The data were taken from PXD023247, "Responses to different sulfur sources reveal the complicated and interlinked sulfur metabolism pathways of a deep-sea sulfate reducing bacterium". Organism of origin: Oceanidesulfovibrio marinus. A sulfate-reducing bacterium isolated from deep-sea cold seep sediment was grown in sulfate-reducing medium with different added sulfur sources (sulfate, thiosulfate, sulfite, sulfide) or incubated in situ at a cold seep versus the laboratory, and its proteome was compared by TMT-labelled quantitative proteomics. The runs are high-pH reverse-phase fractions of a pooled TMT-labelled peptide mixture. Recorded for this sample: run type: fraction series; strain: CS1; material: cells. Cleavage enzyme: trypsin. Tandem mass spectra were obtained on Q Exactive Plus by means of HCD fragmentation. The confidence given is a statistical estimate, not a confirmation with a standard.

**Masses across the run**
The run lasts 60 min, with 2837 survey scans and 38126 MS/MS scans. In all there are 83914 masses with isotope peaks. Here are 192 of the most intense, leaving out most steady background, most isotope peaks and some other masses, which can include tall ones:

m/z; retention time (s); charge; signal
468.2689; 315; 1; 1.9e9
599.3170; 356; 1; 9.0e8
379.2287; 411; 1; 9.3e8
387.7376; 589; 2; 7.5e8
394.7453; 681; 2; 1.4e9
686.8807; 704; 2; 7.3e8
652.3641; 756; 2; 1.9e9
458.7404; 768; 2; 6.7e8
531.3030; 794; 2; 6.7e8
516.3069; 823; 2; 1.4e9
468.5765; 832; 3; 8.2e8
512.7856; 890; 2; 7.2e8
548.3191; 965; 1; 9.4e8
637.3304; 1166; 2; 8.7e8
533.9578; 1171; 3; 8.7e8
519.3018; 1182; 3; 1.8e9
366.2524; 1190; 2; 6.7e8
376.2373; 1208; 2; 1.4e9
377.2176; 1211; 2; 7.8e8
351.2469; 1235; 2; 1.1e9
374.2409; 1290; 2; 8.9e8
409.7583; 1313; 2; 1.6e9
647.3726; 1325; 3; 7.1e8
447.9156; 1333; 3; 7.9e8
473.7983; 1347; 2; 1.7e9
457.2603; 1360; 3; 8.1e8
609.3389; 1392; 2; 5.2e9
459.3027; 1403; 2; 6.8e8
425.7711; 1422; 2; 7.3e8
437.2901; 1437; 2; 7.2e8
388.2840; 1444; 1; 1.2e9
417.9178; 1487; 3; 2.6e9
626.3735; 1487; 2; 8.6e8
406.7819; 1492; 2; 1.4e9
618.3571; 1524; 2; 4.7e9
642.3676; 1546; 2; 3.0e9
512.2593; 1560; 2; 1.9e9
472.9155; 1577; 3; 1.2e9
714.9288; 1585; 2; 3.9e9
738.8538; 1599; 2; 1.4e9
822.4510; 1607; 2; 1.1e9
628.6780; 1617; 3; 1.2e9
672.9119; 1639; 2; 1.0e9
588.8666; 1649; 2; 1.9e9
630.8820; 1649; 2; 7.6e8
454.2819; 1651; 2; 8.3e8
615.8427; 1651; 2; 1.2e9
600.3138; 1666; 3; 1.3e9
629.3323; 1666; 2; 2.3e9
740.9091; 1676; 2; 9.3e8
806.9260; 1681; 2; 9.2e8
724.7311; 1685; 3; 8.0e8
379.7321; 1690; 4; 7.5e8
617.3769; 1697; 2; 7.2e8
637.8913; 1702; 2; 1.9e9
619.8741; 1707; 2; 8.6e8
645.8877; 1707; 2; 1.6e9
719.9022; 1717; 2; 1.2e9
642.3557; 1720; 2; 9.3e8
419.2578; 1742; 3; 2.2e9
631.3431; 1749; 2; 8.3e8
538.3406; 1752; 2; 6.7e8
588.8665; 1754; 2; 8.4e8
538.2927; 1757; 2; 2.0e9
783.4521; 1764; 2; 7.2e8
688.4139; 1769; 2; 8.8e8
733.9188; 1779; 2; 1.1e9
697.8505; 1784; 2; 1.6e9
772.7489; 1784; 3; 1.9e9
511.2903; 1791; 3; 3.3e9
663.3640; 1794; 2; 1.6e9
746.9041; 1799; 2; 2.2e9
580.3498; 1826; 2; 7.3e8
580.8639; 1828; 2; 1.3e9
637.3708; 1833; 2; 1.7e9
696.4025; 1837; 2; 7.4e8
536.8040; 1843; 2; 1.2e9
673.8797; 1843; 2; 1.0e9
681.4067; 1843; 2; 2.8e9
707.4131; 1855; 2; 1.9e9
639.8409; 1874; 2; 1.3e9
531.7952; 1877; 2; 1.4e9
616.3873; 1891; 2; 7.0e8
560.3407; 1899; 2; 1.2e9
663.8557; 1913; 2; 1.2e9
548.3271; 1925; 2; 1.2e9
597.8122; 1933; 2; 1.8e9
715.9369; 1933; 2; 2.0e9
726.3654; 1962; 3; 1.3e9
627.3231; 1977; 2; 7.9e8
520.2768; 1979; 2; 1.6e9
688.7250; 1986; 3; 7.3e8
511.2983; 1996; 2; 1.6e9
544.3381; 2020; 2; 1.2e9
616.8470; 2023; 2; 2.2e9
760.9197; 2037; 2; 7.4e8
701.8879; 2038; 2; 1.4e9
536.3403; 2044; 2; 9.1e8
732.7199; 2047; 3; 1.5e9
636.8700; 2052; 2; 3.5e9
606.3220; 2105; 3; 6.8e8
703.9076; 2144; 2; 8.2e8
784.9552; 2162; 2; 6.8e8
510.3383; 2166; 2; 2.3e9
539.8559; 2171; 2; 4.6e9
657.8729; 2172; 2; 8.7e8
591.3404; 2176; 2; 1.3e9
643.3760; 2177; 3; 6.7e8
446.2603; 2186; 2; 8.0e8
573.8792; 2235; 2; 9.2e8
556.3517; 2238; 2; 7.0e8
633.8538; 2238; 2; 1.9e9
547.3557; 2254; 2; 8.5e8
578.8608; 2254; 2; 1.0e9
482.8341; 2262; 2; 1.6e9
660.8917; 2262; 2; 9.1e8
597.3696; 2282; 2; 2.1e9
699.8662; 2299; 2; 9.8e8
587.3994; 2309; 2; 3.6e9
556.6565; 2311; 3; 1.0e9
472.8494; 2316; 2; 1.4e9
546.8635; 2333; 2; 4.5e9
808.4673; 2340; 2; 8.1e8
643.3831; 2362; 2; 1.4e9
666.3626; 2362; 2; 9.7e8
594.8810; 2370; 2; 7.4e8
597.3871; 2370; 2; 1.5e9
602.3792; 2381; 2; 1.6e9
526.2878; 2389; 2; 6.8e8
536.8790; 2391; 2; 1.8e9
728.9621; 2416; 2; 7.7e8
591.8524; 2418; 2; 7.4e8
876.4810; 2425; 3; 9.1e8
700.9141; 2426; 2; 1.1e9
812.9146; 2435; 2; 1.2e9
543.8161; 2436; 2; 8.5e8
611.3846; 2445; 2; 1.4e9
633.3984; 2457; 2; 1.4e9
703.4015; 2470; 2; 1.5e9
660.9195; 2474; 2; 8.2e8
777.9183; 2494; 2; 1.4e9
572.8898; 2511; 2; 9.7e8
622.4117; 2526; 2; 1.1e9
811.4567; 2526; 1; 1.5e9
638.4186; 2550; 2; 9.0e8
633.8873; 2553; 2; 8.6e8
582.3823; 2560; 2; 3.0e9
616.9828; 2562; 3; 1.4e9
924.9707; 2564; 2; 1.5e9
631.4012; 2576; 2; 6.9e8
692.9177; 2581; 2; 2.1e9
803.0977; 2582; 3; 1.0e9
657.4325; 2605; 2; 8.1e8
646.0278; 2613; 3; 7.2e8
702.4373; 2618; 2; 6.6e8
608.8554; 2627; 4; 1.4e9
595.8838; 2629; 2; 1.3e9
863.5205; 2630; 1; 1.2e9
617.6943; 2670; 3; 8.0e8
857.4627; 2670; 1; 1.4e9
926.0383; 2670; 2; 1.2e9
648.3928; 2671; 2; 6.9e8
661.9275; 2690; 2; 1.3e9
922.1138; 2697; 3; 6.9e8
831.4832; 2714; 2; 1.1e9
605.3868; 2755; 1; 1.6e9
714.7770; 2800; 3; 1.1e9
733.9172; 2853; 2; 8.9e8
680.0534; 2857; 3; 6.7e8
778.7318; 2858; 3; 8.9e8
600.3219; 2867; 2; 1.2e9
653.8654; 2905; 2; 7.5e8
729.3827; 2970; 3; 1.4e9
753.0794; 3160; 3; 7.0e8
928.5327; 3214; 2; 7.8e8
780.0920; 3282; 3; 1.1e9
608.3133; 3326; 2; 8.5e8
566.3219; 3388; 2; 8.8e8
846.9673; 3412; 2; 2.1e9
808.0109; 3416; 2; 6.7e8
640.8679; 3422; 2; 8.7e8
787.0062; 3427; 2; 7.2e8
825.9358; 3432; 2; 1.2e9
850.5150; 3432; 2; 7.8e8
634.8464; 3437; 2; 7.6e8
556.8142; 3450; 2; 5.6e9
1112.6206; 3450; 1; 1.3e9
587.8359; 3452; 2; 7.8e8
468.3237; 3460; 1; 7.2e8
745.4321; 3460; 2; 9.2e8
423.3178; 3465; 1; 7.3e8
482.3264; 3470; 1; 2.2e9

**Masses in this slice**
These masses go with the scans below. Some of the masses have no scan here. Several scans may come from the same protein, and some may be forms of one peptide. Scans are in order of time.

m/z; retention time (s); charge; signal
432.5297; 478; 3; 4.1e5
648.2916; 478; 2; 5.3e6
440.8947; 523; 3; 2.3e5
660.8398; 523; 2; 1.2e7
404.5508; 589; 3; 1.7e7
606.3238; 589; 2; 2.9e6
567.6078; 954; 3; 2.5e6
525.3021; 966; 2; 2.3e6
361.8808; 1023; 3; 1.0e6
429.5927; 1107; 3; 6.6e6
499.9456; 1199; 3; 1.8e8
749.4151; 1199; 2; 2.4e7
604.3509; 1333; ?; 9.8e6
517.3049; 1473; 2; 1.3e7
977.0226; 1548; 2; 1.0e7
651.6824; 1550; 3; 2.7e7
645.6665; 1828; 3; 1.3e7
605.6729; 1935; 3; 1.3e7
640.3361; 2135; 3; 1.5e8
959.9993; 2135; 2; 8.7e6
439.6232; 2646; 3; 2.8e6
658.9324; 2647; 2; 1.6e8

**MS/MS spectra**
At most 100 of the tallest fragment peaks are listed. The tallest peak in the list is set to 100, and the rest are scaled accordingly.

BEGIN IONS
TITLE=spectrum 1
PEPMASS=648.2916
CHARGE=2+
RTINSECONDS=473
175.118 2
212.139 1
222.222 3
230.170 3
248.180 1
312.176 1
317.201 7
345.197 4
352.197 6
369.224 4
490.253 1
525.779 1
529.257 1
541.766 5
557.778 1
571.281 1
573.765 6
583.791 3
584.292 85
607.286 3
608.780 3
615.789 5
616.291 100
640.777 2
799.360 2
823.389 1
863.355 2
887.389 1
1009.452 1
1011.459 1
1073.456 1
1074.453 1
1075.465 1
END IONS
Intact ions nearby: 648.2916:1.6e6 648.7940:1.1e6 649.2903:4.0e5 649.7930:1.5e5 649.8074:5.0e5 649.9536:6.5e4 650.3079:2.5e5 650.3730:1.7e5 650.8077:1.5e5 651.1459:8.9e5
Assignments: {"y1": 175.12, "y3": 369.22, "y4": 529.26, "b1": 345.20, "y3-17": 352.20, "y8-64": 887.39, "b6-64": 863.36, "a1": 317.20, "precursor-64^2": 616.29, "intact tag": 230.17}
Leading candidate: [TMT6plex]-DM[Oxidation]AGM[Oxidation]C[Carbamidomethyl]PPR (90%)
Protein: pyruvate carboxylase (E8L03_04525, A0ABX6NCB6)

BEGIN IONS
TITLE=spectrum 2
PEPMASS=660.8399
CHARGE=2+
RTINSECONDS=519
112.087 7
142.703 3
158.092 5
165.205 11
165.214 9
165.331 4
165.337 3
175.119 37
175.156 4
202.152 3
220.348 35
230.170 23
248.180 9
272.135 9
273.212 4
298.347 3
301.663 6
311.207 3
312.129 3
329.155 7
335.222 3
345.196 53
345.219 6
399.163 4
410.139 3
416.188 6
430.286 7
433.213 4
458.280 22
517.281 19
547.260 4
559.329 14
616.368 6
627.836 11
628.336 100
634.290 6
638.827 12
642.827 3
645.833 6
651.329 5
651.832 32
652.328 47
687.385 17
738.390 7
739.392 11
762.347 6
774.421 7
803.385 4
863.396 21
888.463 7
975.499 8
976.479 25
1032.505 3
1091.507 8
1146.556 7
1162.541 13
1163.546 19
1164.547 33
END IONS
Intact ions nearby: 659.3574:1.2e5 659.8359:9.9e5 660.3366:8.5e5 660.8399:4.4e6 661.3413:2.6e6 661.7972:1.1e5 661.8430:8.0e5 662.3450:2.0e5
Assignments: {"y1": 175.12, "y4": 433.21, "y5": 547.26, "y6": 634.29, "y7": 762.35, "y8": 863.40, "y9": 976.48, "b1": 345.20, "b2": 458.28, "b3": 559.33, "b4": 687.39, "b5": 774.42, "b6": 888.46, "b7": 975.50, "b8": 1032.51, "b9": 1146.56, "y1-17": 158.09, "y2-17": 272.14, "y3-17": 329.16, "y4-17": 416.19, "a2": 430.29, "precursor-18^2": 651.83, "precursor-17^2": 652.33, "imm R-17": 112.09, "intact tag": 230.17}
Leading candidate: [TMT6plex]-DITQSNSGNR (99%)
Protein: pyruvate carboxylase (E8L03_04525, A0ABX6NCB6)

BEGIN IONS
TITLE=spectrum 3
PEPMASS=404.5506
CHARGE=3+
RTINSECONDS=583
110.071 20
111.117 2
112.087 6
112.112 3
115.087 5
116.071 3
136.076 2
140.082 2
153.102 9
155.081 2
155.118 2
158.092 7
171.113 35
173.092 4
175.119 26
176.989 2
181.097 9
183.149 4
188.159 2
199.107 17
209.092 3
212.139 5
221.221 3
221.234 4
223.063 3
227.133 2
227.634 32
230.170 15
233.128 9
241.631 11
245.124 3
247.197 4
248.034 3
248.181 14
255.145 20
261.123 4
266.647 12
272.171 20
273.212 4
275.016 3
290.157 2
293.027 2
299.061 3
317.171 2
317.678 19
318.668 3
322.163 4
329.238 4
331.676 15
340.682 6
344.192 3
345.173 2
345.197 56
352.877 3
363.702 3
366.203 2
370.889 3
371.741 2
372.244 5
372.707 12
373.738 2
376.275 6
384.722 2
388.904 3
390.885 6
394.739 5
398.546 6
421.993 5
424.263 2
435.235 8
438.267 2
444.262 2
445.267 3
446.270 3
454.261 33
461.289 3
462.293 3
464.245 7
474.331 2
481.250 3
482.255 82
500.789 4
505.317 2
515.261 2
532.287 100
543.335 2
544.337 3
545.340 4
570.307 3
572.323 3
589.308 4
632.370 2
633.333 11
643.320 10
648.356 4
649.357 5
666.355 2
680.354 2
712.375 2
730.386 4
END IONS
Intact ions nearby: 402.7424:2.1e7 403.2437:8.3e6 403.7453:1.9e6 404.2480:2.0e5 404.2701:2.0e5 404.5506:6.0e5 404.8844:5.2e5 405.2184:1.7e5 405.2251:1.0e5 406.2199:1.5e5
Assignments: {"y1": 175.12, "y2": 272.17, "y3": 435.24, "y4": 532.29, "y4^2": 266.65, "y5": 633.33, "y5^2": 317.17, "y6": 730.39, "b1": 345.20, "b2": 482.26, "b2^2": 241.63, "b3^2": 290.16, "b4": 680.35, "b4^2": 340.68, "y1-17": 158.09, "y2-17": 255.15, "y4-17": 515.26, "y6-18": 712.38, "b2-18": 464.25, "b4-18^2": 331.68, "a2": 454.26, "precursor-18^3": 398.55, "PT-28 internal": 171.11, "PT-18 internal": 181.10, "PT internal": 199.11, "PY-28 internal": 233.13, "PY internal": 261.12, "imm H": 110.07, "imm R-17": 112.09, "imm Y": 136.08, "intact tag": 230.17}
Leading candidate: [TMT6plex]-DHPTPYPR (99%)
Protein: pyruvate carboxylase (E8L03_04525, A0ABX6NCB6)

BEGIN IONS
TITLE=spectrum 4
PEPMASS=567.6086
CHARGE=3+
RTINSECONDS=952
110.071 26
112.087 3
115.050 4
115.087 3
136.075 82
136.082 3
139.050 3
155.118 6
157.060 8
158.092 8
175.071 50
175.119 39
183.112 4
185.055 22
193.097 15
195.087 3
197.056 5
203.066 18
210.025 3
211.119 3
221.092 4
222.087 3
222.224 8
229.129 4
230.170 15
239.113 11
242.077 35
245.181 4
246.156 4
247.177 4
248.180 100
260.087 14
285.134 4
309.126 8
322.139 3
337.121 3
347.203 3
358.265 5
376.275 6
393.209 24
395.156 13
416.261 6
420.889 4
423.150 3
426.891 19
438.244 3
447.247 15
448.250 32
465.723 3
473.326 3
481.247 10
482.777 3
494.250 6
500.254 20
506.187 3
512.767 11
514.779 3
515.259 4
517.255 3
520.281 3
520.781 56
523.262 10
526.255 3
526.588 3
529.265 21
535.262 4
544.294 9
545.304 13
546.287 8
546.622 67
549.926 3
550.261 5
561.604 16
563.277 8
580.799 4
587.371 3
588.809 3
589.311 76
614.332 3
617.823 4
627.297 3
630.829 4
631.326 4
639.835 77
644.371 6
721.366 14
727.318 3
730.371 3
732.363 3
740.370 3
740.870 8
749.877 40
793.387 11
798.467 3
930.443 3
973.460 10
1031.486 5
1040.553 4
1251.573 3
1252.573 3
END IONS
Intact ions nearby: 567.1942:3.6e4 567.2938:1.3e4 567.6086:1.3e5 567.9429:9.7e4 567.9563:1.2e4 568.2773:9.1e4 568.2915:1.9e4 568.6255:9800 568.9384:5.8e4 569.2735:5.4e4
Assignments: {"y1": 175.12, "y2": 246.16, "y3": 347.20, "y4": 448.25, "y5": 563.28, "y1-17": 158.09, "y2-17": 229.13, "y7-18": 793.39, "y8-18": 930.44, "y8-18^2": 465.72, "y9-18": 1031.49, "y11-18": 1251.57, "precursor-18^3": 561.60, "imm H": 110.07, "imm R-17": 112.09, "imm Y": 136.08, "intact tag": 230.17, "y11-18+i": 1252.57}
Leading candidate: [TMT6plex]-DSGYTHFTDTTAR (35%)
Protein: pyruvate carboxylase (E8L03_04525, A0ABX6NCB6), if the peptide is right

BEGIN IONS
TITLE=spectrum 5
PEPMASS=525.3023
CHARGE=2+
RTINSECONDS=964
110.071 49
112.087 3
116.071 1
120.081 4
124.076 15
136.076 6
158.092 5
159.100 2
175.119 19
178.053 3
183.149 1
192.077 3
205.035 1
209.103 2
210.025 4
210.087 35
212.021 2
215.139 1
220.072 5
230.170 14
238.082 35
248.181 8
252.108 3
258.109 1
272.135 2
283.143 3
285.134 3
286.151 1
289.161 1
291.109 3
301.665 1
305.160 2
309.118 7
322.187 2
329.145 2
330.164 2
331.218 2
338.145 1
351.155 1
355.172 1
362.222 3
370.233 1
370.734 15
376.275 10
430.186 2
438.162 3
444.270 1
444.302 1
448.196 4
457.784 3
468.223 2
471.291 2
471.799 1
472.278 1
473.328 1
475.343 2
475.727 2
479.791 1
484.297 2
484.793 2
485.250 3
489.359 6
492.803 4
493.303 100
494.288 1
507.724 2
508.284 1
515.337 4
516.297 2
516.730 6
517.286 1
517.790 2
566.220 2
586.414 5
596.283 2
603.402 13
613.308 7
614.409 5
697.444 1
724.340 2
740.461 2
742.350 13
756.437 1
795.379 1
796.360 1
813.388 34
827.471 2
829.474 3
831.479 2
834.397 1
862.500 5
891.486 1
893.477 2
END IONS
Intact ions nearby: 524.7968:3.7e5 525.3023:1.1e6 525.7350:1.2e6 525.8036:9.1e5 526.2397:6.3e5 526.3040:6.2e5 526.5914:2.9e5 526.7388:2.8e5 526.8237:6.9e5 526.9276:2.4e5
Assignments: {"y1": 175.12, "y2": 289.16, "b1": 331.22, "b2": 444.30, "b3": 515.34, "b4": 614.41, "y1-17": 158.09, "y2-17": 272.14, "b5-64": 697.44, "a4": 586.41, "precursor-64^2": 493.30, "precursor-18^2": 516.30, "imm R-17": 112.09, "intact tag": 230.17}
Leading candidate: [TMT6plex]-TLAVM[Oxidation]NR (90%)
Protein: pyruvate carboxylase (E8L03_04525, A0ABX6NCB6)

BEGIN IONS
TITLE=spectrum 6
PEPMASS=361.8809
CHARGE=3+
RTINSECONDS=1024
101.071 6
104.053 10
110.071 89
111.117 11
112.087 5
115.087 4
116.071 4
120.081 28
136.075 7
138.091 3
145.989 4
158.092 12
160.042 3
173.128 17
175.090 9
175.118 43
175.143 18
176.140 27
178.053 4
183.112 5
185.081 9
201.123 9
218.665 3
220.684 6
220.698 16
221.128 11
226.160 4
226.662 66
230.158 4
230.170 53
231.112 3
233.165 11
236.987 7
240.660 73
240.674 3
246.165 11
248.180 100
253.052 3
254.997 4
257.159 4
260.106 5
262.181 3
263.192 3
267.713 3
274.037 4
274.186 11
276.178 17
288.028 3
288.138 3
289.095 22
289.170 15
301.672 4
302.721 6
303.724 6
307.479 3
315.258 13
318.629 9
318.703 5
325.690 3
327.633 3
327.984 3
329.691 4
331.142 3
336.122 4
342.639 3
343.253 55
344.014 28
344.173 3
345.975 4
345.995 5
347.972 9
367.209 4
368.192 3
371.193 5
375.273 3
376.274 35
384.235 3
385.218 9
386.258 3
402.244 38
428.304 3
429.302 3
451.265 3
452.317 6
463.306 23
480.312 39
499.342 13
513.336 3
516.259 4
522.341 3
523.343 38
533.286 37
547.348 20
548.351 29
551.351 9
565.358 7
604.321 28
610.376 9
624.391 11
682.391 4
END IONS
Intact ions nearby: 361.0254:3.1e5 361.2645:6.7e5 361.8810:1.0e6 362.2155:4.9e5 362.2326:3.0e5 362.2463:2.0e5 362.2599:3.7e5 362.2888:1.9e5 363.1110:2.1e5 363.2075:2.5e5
Assignments: {"y1": 175.12, "y2": 274.19, "y3": 402.24, "y4": 533.29, "y5": 604.32, "y6^2": 371.19, "b1": 343.25, "b2": 480.31, "b2^2": 240.66, "b3": 551.35, "b3^2": 276.18, "b4": 682.39, "y1-17": 158.09, "y2-17": 257.16, "y3-18": 384.24, "y3-17": 385.22, "y4-17": 516.26, "a1": 315.26, "a2": 452.32, "AMQ internal": 331.14, "imm Q": 101.07, "imm M": 104.05, "imm H": 110.07, "imm R-17": 112.09, "intact tag": 230.17}
Leading candidate: [TMT6plex]-LHAMQVR (99%)
Protein: pyruvate carboxylase (E8L03_04525, A0ABX6NCB6)

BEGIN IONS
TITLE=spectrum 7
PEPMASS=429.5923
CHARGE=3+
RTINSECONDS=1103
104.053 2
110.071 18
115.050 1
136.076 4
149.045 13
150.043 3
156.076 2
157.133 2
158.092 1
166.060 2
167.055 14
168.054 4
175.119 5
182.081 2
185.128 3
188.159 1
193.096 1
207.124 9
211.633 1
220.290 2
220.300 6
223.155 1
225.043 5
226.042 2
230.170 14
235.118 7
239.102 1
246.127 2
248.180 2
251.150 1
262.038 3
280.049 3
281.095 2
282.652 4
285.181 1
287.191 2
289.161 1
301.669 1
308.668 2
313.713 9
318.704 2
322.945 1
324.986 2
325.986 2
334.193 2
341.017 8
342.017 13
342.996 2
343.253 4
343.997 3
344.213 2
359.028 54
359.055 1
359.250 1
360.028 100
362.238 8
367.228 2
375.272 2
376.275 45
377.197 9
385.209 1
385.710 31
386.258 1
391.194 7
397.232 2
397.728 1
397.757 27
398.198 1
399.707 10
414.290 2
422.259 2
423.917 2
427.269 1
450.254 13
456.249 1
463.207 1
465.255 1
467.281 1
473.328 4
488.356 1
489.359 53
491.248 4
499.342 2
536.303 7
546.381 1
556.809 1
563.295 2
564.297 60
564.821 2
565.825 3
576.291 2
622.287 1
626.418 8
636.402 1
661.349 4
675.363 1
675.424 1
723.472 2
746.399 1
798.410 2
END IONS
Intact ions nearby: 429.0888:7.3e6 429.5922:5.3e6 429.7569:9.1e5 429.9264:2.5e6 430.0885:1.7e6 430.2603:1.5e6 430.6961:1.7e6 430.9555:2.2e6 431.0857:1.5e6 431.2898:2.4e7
Assignments: {"y1": 376.28, "y2": 489.36, "y3": 626.42, "y3^2": 313.71, "y4": 723.47, "y4^2": 362.24, "b1": 287.19, "b2": 450.25, "b3": 564.30, "b4": 661.35, "b5": 798.41, "b5^2": 399.71, "b6^2": 456.25, "y1-17": 359.25, "b5-17^2": 391.19, "a2": 422.26, "a3": 536.30, "precursor-17^3": 423.92, "imm H": 110.07, "imm Y": 136.08, "intact tag": 230.17}
Leading candidate: [TMT6plex]-GYNPHIK[TMT6plex] (99%)
Protein: pyruvate carboxylase (E8L03_04525, A0ABX6NCB6)

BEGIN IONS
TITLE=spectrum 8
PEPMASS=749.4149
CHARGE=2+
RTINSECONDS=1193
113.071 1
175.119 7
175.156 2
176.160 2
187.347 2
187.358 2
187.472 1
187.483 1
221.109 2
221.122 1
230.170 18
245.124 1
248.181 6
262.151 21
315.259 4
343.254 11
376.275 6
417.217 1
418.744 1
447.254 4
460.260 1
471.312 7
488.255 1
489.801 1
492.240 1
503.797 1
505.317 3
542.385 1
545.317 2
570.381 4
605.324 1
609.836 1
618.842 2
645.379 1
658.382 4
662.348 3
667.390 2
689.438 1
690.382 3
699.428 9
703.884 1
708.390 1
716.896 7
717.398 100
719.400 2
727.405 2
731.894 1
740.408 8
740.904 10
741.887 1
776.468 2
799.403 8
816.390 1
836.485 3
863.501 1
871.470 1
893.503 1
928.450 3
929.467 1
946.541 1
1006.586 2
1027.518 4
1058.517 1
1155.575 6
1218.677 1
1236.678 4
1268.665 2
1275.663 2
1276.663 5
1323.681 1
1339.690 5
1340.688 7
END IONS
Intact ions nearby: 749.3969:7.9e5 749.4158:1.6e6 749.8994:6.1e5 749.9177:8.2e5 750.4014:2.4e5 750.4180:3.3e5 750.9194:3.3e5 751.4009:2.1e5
Assignments: {"y1": 175.12, "y2": 262.15, "y4": 492.24, "y5": 605.32, "y6": 662.35, "y7": 799.40, "y8": 928.45, "y9": 1027.52, "y10": 1155.58, "b1": 343.25, "b2": 471.31, "b3": 570.38, "b4": 699.43, "b5": 836.49, "b5^2": 418.74, "b6": 893.50, "b6^2": 447.25, "b7": 1006.59, "b7^2": 503.80, "b9": 1236.68, "b9^2": 618.84, "y2-17": 245.12, "b8-18^2": 545.32, "b9-18": 1218.68, "b9-18^2": 609.84, "a1": 315.26, "a3": 542.39, "precursor-18^2": 740.41, "precursor-17^2": 740.90, "intact tag": 230.17}
Leading candidate: [TMT6plex]-LQVEHGITESR (99%)
Protein: pyruvate carboxylase (E8L03_04525, A0ABX6NCB6)

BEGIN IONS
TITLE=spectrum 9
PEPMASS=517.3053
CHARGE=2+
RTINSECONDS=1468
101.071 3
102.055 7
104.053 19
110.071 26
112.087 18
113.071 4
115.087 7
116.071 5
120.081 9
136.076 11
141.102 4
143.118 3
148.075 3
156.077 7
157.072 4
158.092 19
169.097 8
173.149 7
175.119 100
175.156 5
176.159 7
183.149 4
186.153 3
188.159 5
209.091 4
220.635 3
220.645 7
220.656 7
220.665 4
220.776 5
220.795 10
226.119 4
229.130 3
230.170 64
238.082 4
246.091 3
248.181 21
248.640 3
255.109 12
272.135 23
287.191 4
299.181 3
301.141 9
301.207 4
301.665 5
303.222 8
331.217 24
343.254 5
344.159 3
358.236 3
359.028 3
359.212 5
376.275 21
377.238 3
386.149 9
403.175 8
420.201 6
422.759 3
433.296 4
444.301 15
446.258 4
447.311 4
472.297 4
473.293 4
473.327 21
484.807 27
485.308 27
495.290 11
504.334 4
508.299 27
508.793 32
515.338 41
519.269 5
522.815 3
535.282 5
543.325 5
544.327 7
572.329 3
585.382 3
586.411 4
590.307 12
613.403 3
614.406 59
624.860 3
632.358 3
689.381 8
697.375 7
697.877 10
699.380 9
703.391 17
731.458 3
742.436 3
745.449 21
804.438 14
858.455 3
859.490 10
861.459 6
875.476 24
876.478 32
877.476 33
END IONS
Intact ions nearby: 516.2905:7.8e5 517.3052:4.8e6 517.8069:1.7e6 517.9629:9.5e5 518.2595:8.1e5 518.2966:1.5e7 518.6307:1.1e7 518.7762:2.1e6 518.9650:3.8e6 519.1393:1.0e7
Relative to scan 5, this peptide measures about 15.99 Da lighter. Recurring here: scan 5's b1, b2, b3, b4 and y1.
Assignments: {"y1": 175.12, "y3": 420.20, "y4": 519.27, "y5": 590.31, "y6": 703.39, "b1": 331.22, "b2": 444.30, "b3": 515.34, "b4": 614.41, "b5": 745.45, "b6": 859.49, "y1-17": 158.09, "y2-17": 272.14, "y3-17": 403.18, "a1": 303.22, "a4": 586.41, "precursor-18^2": 508.30, "precursor-17^2": 508.79, "imm M": 104.05, "imm R-17": 112.09, "intact tag": 230.17}
Leading candidate: [TMT6plex]-TLAVMNR (99%)
Protein: pyruvate carboxylase (E8L03_04525, A0ABX6NCB6)

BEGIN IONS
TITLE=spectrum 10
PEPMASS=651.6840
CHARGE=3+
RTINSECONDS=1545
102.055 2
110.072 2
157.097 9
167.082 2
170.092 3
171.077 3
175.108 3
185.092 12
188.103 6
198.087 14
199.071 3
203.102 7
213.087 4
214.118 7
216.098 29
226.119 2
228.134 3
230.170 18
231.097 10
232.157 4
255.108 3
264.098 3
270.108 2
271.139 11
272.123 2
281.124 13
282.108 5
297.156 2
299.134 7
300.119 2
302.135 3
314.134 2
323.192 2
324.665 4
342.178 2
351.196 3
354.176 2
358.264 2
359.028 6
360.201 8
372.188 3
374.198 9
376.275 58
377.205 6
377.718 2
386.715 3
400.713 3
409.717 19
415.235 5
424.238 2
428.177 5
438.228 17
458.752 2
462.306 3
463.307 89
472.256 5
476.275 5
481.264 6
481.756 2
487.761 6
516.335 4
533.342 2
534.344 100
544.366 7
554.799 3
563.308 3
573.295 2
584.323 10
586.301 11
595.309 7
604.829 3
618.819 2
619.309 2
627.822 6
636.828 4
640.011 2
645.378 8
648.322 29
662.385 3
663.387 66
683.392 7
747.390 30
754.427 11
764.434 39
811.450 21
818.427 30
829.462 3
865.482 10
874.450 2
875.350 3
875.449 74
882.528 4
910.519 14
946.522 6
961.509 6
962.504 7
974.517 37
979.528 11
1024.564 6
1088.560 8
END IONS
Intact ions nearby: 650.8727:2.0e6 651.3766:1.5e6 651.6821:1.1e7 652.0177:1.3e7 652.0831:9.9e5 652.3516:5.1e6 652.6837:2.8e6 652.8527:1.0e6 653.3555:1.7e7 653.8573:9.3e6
Assignments: {"y1": 376.28, "y2": 463.31, "y2^2": 232.16, "y3": 534.34, "y4": 663.39, "y5": 764.43, "y6": 865.48, "y7": 979.53, "b1": 377.21, "b2": 476.28, "b4": 648.32, "b5": 747.39, "b6": 818.43, "b7": 875.45, "b8": 974.52, "b9": 1088.56, "y1-18": 358.26, "y3-18": 516.34, "y4-18": 645.38, "y4-18^2": 323.19, "y6-18^2": 424.24, "y7-18": 961.51, "y7-17": 962.50, "y7-18^2": 481.26, "y7-17^2": 481.76, "b4-64": 584.32, "b5-64": 683.39, "b6-64": 754.43, "b7-64": 811.45, "b8-64": 910.52, "b9-64": 1024.56, "a8": 946.52, "VG internal": 157.10, "TT-28 internal": 175.11, "TT-18 internal": 185.09, "NT-28 internal": 188.10, "NT-18 internal": 198.09, "TT internal": 203.10, "TE-18 internal": 213.09, "VN internal": 214.12, "NT internal": 216.10, "VAG internal": 228.13, "TE internal": 231.10, "GVN internal": 271.14, "VGD internal": 272.12, "TEA internal": 302.14, "AGVN internal": 342.18, "GVNT internal": 372.19, "imm E": 102.06, "intact tag": 230.17}
Leading candidate: [TMT6plex]-M[Oxidation]VGDVAGVNTTEASK[TMT6plex] (99%)
Protein: pyruvate carboxylase (E8L03_04525, A0ABX6NCB6)

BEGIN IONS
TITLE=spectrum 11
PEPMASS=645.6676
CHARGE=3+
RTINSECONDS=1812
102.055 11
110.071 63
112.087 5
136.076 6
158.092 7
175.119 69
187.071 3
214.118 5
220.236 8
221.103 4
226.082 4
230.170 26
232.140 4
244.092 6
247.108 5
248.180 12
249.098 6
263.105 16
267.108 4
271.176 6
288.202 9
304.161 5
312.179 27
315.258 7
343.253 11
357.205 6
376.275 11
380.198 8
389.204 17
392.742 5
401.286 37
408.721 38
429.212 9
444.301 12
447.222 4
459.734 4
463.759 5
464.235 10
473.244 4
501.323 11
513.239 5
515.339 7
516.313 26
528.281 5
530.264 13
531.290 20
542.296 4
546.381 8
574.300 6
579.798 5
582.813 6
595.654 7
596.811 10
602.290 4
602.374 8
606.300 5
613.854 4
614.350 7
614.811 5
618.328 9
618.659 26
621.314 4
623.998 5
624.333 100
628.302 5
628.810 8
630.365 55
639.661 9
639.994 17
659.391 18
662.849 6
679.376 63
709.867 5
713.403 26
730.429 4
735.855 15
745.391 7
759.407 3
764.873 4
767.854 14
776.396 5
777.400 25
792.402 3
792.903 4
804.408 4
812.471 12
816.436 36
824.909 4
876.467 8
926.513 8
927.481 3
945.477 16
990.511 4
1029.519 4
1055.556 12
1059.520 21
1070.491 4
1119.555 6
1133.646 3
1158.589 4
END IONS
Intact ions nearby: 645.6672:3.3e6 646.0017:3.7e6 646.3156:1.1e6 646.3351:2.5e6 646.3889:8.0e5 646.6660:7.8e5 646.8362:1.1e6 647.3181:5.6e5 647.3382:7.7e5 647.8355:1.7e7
Assignments: {"y1": 175.12, "y2": 288.20, "y3": 401.29, "y4": 516.31, "y5": 679.38, "y6": 816.44, "y6^2": 408.72, "y7": 945.48, "y7^2": 473.24, "y8": 1059.52, "y8^2": 530.26, "y9": 1158.59, "y9^2": 579.80, "b1": 343.25, "b2": 444.30, "b3": 501.32, "b4": 630.37, "b5": 777.40, "b6": 876.47, "b7": 990.51, "b8": 1119.56, "b9^2": 628.81, "b11^2": 767.85, "y1-17": 158.09, "y2-17": 271.18, "y7-18^2": 464.24, "b5-64": 713.40, "b6-64": 812.47, "b7-64": 926.51, "b8-64": 1055.56, "a1": 315.26, "a4": 602.37, "precursor-64^3": 624.33, "precursor-18^3": 639.66, "precursor-17^3": 639.99, "GE internal": 187.07, "VN internal": 214.12, "NE-18 internal": 226.08, "NE internal": 244.09, "EH-18 internal": 249.10, "EH internal": 267.11, "imm E": 102.06, "imm H": 110.07, "imm R-17": 112.09, "imm Y": 136.08, "intact tag": 230.17}
Leading candidate: [TMT6plex]-LTGEM[Oxidation]VNEHYDIIR (99%)
Protein: pyruvate carboxylase (E8L03_04525, A0ABX6NCB6)

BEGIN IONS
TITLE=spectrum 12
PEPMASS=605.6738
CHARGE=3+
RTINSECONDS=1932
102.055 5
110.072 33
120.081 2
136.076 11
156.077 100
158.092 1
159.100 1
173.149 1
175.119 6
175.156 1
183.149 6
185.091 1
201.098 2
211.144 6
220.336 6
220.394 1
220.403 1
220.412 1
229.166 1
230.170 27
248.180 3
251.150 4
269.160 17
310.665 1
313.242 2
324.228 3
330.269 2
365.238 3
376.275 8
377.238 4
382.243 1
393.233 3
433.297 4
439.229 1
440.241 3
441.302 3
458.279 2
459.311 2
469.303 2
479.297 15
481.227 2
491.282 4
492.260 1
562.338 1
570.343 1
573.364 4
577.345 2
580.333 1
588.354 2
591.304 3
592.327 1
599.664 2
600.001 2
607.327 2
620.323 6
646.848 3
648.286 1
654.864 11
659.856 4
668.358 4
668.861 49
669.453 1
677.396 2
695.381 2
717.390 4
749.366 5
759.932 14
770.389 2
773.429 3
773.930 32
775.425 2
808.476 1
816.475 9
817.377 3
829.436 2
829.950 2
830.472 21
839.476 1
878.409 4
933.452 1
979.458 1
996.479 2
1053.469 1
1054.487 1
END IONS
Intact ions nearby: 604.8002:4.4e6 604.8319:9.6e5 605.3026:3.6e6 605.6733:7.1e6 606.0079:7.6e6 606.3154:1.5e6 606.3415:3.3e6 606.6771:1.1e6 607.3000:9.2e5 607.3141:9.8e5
Assignments: {"y1": 156.08, "y2": 269.16, "y3": 382.24, "y4": 479.30, "y6^2": 469.30, "b1": 377.24, "b2": 491.28, "b3": 620.32, "b4": 749.37, "b5": 878.41, "b6": 979.46, "b7^2": 668.86, "b8^2": 717.39, "b9^2": 773.93, "b10^2": 830.47, "y2-18": 251.15, "b7-18^2": 659.86, "a3": 592.33, "precursor-18^3": 599.66, "precursor-17^3": 600.00, "PL-28 internal": 183.15, "PL internal": 211.14, "PLL internal": 324.23, "TK[TMT6plex]-18 internal": 441.30, "TK[TMT6plex] internal": 459.31, "ETK[TMT6plex]-18 internal": 570.34, "ETK[TMT6plex] internal": 588.35, "TK[TMT6plex]PL internal": 669.45, "imm E": 102.06, "imm H": 110.07, "imm F": 120.08, "intact tag": 230.17}
Leading candidate: [TMT6plex]-FNEEETK[TMT6plex]PLLH (99%)
Protein: pyruvate carboxylase (E8L03_04525, A0ABX6NCB6)

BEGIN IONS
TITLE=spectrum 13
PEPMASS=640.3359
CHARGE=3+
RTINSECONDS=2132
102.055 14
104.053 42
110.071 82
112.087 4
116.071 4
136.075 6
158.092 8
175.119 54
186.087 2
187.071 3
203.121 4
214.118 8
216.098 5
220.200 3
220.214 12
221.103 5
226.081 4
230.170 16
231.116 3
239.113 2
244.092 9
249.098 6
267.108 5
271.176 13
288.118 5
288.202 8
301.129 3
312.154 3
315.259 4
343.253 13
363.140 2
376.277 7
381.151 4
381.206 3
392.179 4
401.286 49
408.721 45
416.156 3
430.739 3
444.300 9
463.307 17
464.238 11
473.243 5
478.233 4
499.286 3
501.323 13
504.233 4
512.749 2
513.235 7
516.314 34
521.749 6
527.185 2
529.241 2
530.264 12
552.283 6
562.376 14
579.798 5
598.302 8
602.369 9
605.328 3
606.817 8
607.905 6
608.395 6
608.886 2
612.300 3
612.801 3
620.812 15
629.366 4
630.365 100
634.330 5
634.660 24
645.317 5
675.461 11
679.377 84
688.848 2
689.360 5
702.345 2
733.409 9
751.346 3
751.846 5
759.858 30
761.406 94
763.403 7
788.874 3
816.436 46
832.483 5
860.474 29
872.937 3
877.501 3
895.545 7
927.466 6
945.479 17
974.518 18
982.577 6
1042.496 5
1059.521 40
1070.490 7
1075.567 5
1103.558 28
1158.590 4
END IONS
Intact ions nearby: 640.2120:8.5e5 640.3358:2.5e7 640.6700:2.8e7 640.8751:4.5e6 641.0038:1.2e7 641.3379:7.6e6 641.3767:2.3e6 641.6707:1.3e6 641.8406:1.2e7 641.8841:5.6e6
Against scan 11, this peptide measures about 16.00 Da lighter. The peaks in common include scan 11's y6, y6^2, y7, y7^2, y8, y8^2, y9 and y9^2. Moved by the same mass, divided by the ion's charge: scan 11's b5 to 761.41, b6 to 860.47, b7 to 974.52, b8 to 1103.56, b9^2 to 620.81.
Assignments: {"y1": 175.12, "y2": 288.20, "y3": 401.29, "y4": 516.31, "y5": 679.38, "y6": 816.44, "y6^2": 408.72, "y7": 945.48, "y7^2": 473.24, "y8": 1059.52, "y8^2": 530.26, "y9": 1158.59, "y9^2": 579.80, "y10^2": 645.32, "y13^2": 788.87, "b1": 343.25, "b2": 444.30, "b3": 501.32, "b4": 630.37, "b5": 761.41, "b6": 860.47, "b7": 974.52, "b8": 1103.56, "b9^2": 620.81, "b10^2": 702.35, "b11^2": 759.86, "b13^2": 872.94, "y1-17": 158.09, "y2-17": 271.18, "y4-17": 499.29, "y7-18": 927.47, "y7-18^2": 464.24, "y8-17": 1042.50, "y8-17^2": 521.75, "b9-17^2": 612.30, "b11-17^2": 751.35, "a1": 315.26, "a4": 602.37, "a5": 733.41, "a6": 832.48, "a8": 1075.57, "precursor-18^3": 634.33, "precursor-17^3": 634.66, "GE internal": 187.07, "MV-28 internal": 203.12, "VN internal": 214.12, "NE-28 internal": 216.10, "NE-18 internal": 226.08, "MV internal": 231.12, "EH-28 internal": 239.11, "NE internal": 244.09, "EH-18 internal": 249.10, "EH internal": 267.11, "TGE internal": 288.12, "HY internal": 301.13, "NEH-18 internal": 363.14, "NEH internal": 381.15, "YDI internal": 392.18, "HYD internal": 416.16, "HYDI internal": 529.24, "imm E": 102.06, "imm M": 104.05, "imm H": 110.07, "imm R-17": 112.09, "imm Y": 136.08, "intact tag": 230.17, "b9-17^2+i": 612.80, "b11-17^2+i": 751.85}
Leading candidate: [TMT6plex]-LTGEMVNEHYDIIR (99%)
Protein: pyruvate carboxylase (E8L03_04525, A0ABX6NCB6)

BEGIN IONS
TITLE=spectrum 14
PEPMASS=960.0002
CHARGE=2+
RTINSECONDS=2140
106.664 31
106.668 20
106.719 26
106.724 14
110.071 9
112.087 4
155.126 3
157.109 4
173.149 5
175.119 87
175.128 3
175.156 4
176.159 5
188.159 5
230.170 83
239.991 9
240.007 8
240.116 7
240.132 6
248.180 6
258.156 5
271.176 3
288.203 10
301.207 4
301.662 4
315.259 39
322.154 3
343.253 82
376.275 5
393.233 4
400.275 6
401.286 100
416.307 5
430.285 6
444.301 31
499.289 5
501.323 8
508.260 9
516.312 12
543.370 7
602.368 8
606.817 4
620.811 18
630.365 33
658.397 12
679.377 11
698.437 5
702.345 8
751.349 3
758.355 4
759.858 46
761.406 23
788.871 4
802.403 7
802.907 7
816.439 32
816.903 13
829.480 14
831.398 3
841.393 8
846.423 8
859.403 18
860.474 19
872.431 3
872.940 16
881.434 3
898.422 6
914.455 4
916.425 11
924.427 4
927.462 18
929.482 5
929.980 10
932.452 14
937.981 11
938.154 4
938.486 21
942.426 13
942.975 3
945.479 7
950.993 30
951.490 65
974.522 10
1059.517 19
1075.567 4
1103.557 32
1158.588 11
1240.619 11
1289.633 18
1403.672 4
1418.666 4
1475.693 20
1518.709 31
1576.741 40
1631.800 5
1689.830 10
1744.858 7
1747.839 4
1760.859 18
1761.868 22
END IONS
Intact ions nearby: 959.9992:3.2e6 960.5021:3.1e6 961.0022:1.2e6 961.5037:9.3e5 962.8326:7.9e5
The same neutral mass as scan 13, at another charge and at about the same time. Recurring here: that scan's y3, y4, y5, y6, y7, y8, y9 and y13^2.
Assignments: {"y1": 175.12, "y2": 288.20, "y3": 401.29, "y4": 516.31, "y5": 679.38, "y6": 816.44, "y7": 945.48, "y8": 1059.52, "y9": 1158.59, "y10": 1289.63, "y11": 1418.67, "y12": 1475.69, "y13": 1576.74, "y13^2": 788.87, "b1": 343.25, "b2": 444.30, "b3": 501.32, "b4": 630.37, "b5": 761.41, "b6": 860.47, "b7": 974.52, "b8": 1103.56, "b9": 1240.62, "b9^2": 620.81, "b10": 1403.67, "b10^2": 702.35, "b11": 1518.71, "b11^2": 759.86, "b12": 1631.80, "b13^2": 872.94, "y1-18": 157.11, "y2-17": 271.18, "y4-17": 499.29, "y7-18": 927.46, "b11-17^2": 751.35, "a1": 315.26, "a2": 416.31, "a4": 602.37, "a8": 1075.57, "precursor-18^2": 950.99, "precursor-17^2": 951.49, "imm H": 110.07, "imm R-17": 112.09, "intact tag": 230.17}
Leading candidate: [TMT6plex]-LTGEMVNEHYDIIR (99%)
Protein: pyruvate carboxylase (E8L03_04525, A0ABX6NCB6)

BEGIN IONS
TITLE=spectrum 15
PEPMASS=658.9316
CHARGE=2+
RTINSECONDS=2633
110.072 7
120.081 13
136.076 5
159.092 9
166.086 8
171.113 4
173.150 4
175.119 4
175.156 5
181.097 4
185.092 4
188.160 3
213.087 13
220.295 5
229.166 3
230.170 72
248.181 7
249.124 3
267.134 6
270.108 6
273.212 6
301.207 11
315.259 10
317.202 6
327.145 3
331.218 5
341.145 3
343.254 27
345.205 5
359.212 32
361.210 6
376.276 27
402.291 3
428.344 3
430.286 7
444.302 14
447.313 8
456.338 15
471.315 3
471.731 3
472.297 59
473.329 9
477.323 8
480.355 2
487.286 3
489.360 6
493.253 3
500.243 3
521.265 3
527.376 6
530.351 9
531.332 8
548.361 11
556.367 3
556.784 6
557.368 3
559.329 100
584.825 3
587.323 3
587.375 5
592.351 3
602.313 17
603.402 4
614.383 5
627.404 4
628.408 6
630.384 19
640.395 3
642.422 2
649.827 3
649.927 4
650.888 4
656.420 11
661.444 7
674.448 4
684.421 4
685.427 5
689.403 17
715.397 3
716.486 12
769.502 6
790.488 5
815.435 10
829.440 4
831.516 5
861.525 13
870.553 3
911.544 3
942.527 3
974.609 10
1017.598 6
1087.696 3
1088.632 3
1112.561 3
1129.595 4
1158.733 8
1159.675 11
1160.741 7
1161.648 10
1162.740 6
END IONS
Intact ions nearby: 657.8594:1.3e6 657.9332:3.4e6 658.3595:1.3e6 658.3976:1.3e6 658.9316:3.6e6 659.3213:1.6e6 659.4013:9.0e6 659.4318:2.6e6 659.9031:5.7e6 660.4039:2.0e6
Assignments: {"y1": 376.28, "y2": 447.31, "y3": 548.36, "y4": 661.44, "y5": 790.49, "y6": 861.53, "y7": 974.61, "b1": 343.25, "b2": 456.34, "b3": 527.38, "b4": 656.42, "b5": 769.50, "b6": 870.55, "y2-17": 430.29, "y3-18": 530.35, "y3-17": 531.33, "a1": 315.26, "a2": 428.34, "precursor-18^2": 649.93, "intact tag": 230.17}
Leading candidate: [TMT6plex]-LIAEITAK[TMT6plex] (99%)
Protein: pyruvate carboxylase (E8L03_04525, A0ABX6NCB6)
Looks chimeric with: [TMT6plex]-AWDLNLK[TMT6plex] (2+, m/z 659.40): b2 487.29, y2 489.36, b3 602.31, y3 603.40, b4 715.40, y4 716.49, b5 829.44, y5 831.52, b6 942.53, y6 1017.60

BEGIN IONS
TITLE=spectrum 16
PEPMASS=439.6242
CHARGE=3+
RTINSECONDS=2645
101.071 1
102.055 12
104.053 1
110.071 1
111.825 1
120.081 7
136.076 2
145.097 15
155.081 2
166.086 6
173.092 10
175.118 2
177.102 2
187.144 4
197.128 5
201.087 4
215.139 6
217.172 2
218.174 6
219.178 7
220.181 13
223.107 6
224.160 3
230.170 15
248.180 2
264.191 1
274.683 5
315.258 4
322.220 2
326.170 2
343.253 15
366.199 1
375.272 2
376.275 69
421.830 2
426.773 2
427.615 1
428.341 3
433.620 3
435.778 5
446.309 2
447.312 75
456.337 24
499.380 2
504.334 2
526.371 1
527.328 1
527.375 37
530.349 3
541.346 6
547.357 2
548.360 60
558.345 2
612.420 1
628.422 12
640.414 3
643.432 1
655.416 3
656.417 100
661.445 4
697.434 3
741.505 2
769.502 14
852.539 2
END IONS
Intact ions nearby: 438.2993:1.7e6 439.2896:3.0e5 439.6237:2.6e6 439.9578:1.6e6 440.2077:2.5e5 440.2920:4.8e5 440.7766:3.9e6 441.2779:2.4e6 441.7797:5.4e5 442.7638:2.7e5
Same neutral mass as scan 15, in a different charge state and at about the same time. Recurring here: that scan's b2, b3, b4, b5, y1, y2, y3 and y4.
Assignments: {"y1": 376.28, "y2": 447.31, "y2^2": 224.16, "y3": 548.36, "y3^2": 274.68, "y4": 661.45, "b1": 343.25, "b2": 456.34, "b3": 527.38, "b4": 656.42, "b5": 769.50, "y3-18": 530.35, "y4-18": 643.43, "y4-18^2": 322.22, "b6-18": 852.54, "a1": 315.26, "a2": 428.34, "a3": 499.38, "a4": 628.42, "a5": 741.51, "precursor-18^3": 433.62, "TA-28 internal": 145.10, "TA-18 internal": 155.08, "TA internal": 173.09, "IT-28 internal": 187.14, "IT-18 internal": 197.13, "AE internal": 201.09, "IT internal": 215.14, "imm E": 102.06, "intact tag": 230.17}
Leading candidate: [TMT6plex]-LIAEITAK[TMT6plex] (99%)
Protein: pyruvate carboxylase (E8L03_04525, A0ABX6NCB6)

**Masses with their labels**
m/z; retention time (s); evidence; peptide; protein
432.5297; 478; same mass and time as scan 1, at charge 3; [TMT6plex]-DM[Oxidation]AGM[Oxidation]C[Carbamidomethyl]PPR; pyruvate carboxylase (A0ABX6NCB6)
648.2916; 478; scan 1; [TMT6plex]-DM[Oxidation]AGM[Oxidation]C[Carbamidomethyl]PPR; pyruvate carboxylase (A0ABX6NCB6)
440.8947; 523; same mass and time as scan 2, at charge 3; [TMT6plex]-DITQSNSGNR; pyruvate carboxylase (A0ABX6NCB6)
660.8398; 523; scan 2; [TMT6plex]-DITQSNSGNR; pyruvate carboxylase (A0ABX6NCB6)
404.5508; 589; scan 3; [TMT6plex]-DHPTPYPR; pyruvate carboxylase (A0ABX6NCB6)
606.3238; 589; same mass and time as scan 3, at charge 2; [TMT6plex]-DHPTPYPR; pyruvate carboxylase (A0ABX6NCB6)
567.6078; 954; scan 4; [TMT6plex]-DSGYTHFTDTTAR (only a guess); pyruvate carboxylase (A0ABX6NCB6), if the peptide is right
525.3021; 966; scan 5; [TMT6plex]-TLAVM[Oxidation]NR; pyruvate carboxylase (A0ABX6NCB6)
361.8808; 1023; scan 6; [TMT6plex]-LHAMQVR; pyruvate carboxylase (A0ABX6NCB6)
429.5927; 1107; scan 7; [TMT6plex]-GYNPHIK[TMT6plex]; pyruvate carboxylase (A0ABX6NCB6)
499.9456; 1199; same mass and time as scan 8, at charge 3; [TMT6plex]-LQVEHGITESR; pyruvate carboxylase (A0ABX6NCB6)
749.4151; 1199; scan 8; [TMT6plex]-LQVEHGITESR; pyruvate carboxylase (A0ABX6NCB6)
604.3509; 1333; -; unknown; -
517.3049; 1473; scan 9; [TMT6plex]-TLAVMNR; pyruvate carboxylase (A0ABX6NCB6)
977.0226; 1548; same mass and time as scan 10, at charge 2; [TMT6plex]-M[Oxidation]VGDVAGVNTTEASK[TMT6plex]; pyruvate carboxylase (A0ABX6NCB6)
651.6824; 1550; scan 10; [TMT6plex]-M[Oxidation]VGDVAGVNTTEASK[TMT6plex]; pyruvate carboxylase (A0ABX6NCB6)
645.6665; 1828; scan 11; [TMT6plex]-LTGEM[Oxidation]VNEHYDIIR; pyruvate carboxylase (A0ABX6NCB6)
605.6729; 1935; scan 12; [TMT6plex]-FNEEETK[TMT6plex]PLLH; pyruvate carboxylase (A0ABX6NCB6)
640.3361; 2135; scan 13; [TMT6plex]-LTGEMVNEHYDIIR; pyruvate carboxylase (A0ABX6NCB6)
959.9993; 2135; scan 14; [TMT6plex]-LTGEMVNEHYDIIR; pyruvate carboxylase (A0ABX6NCB6)
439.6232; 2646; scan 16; [TMT6plex]-LIAEITAK[TMT6plex]; pyruvate carboxylase (A0ABX6NCB6)
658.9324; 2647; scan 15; [TMT6plex]-LIAEITAK[TMT6plex]; pyruvate carboxylase (A0ABX6NCB6)

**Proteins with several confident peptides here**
- Scans 1, 2, 3, 5, 6, 7, 8, 9, 10, 11, 12, 13, 14, 15 and 16: 11 peptides of pyruvate carboxylase (E8L03_04525, A0ABX6NCB6). These scans cover residues 306-316, 336-351, 412-418, 476-490, 516-523, 548-557, 635-648, 701-715 and 723-731 of its 1234 residues. Scan 4 may belong here too.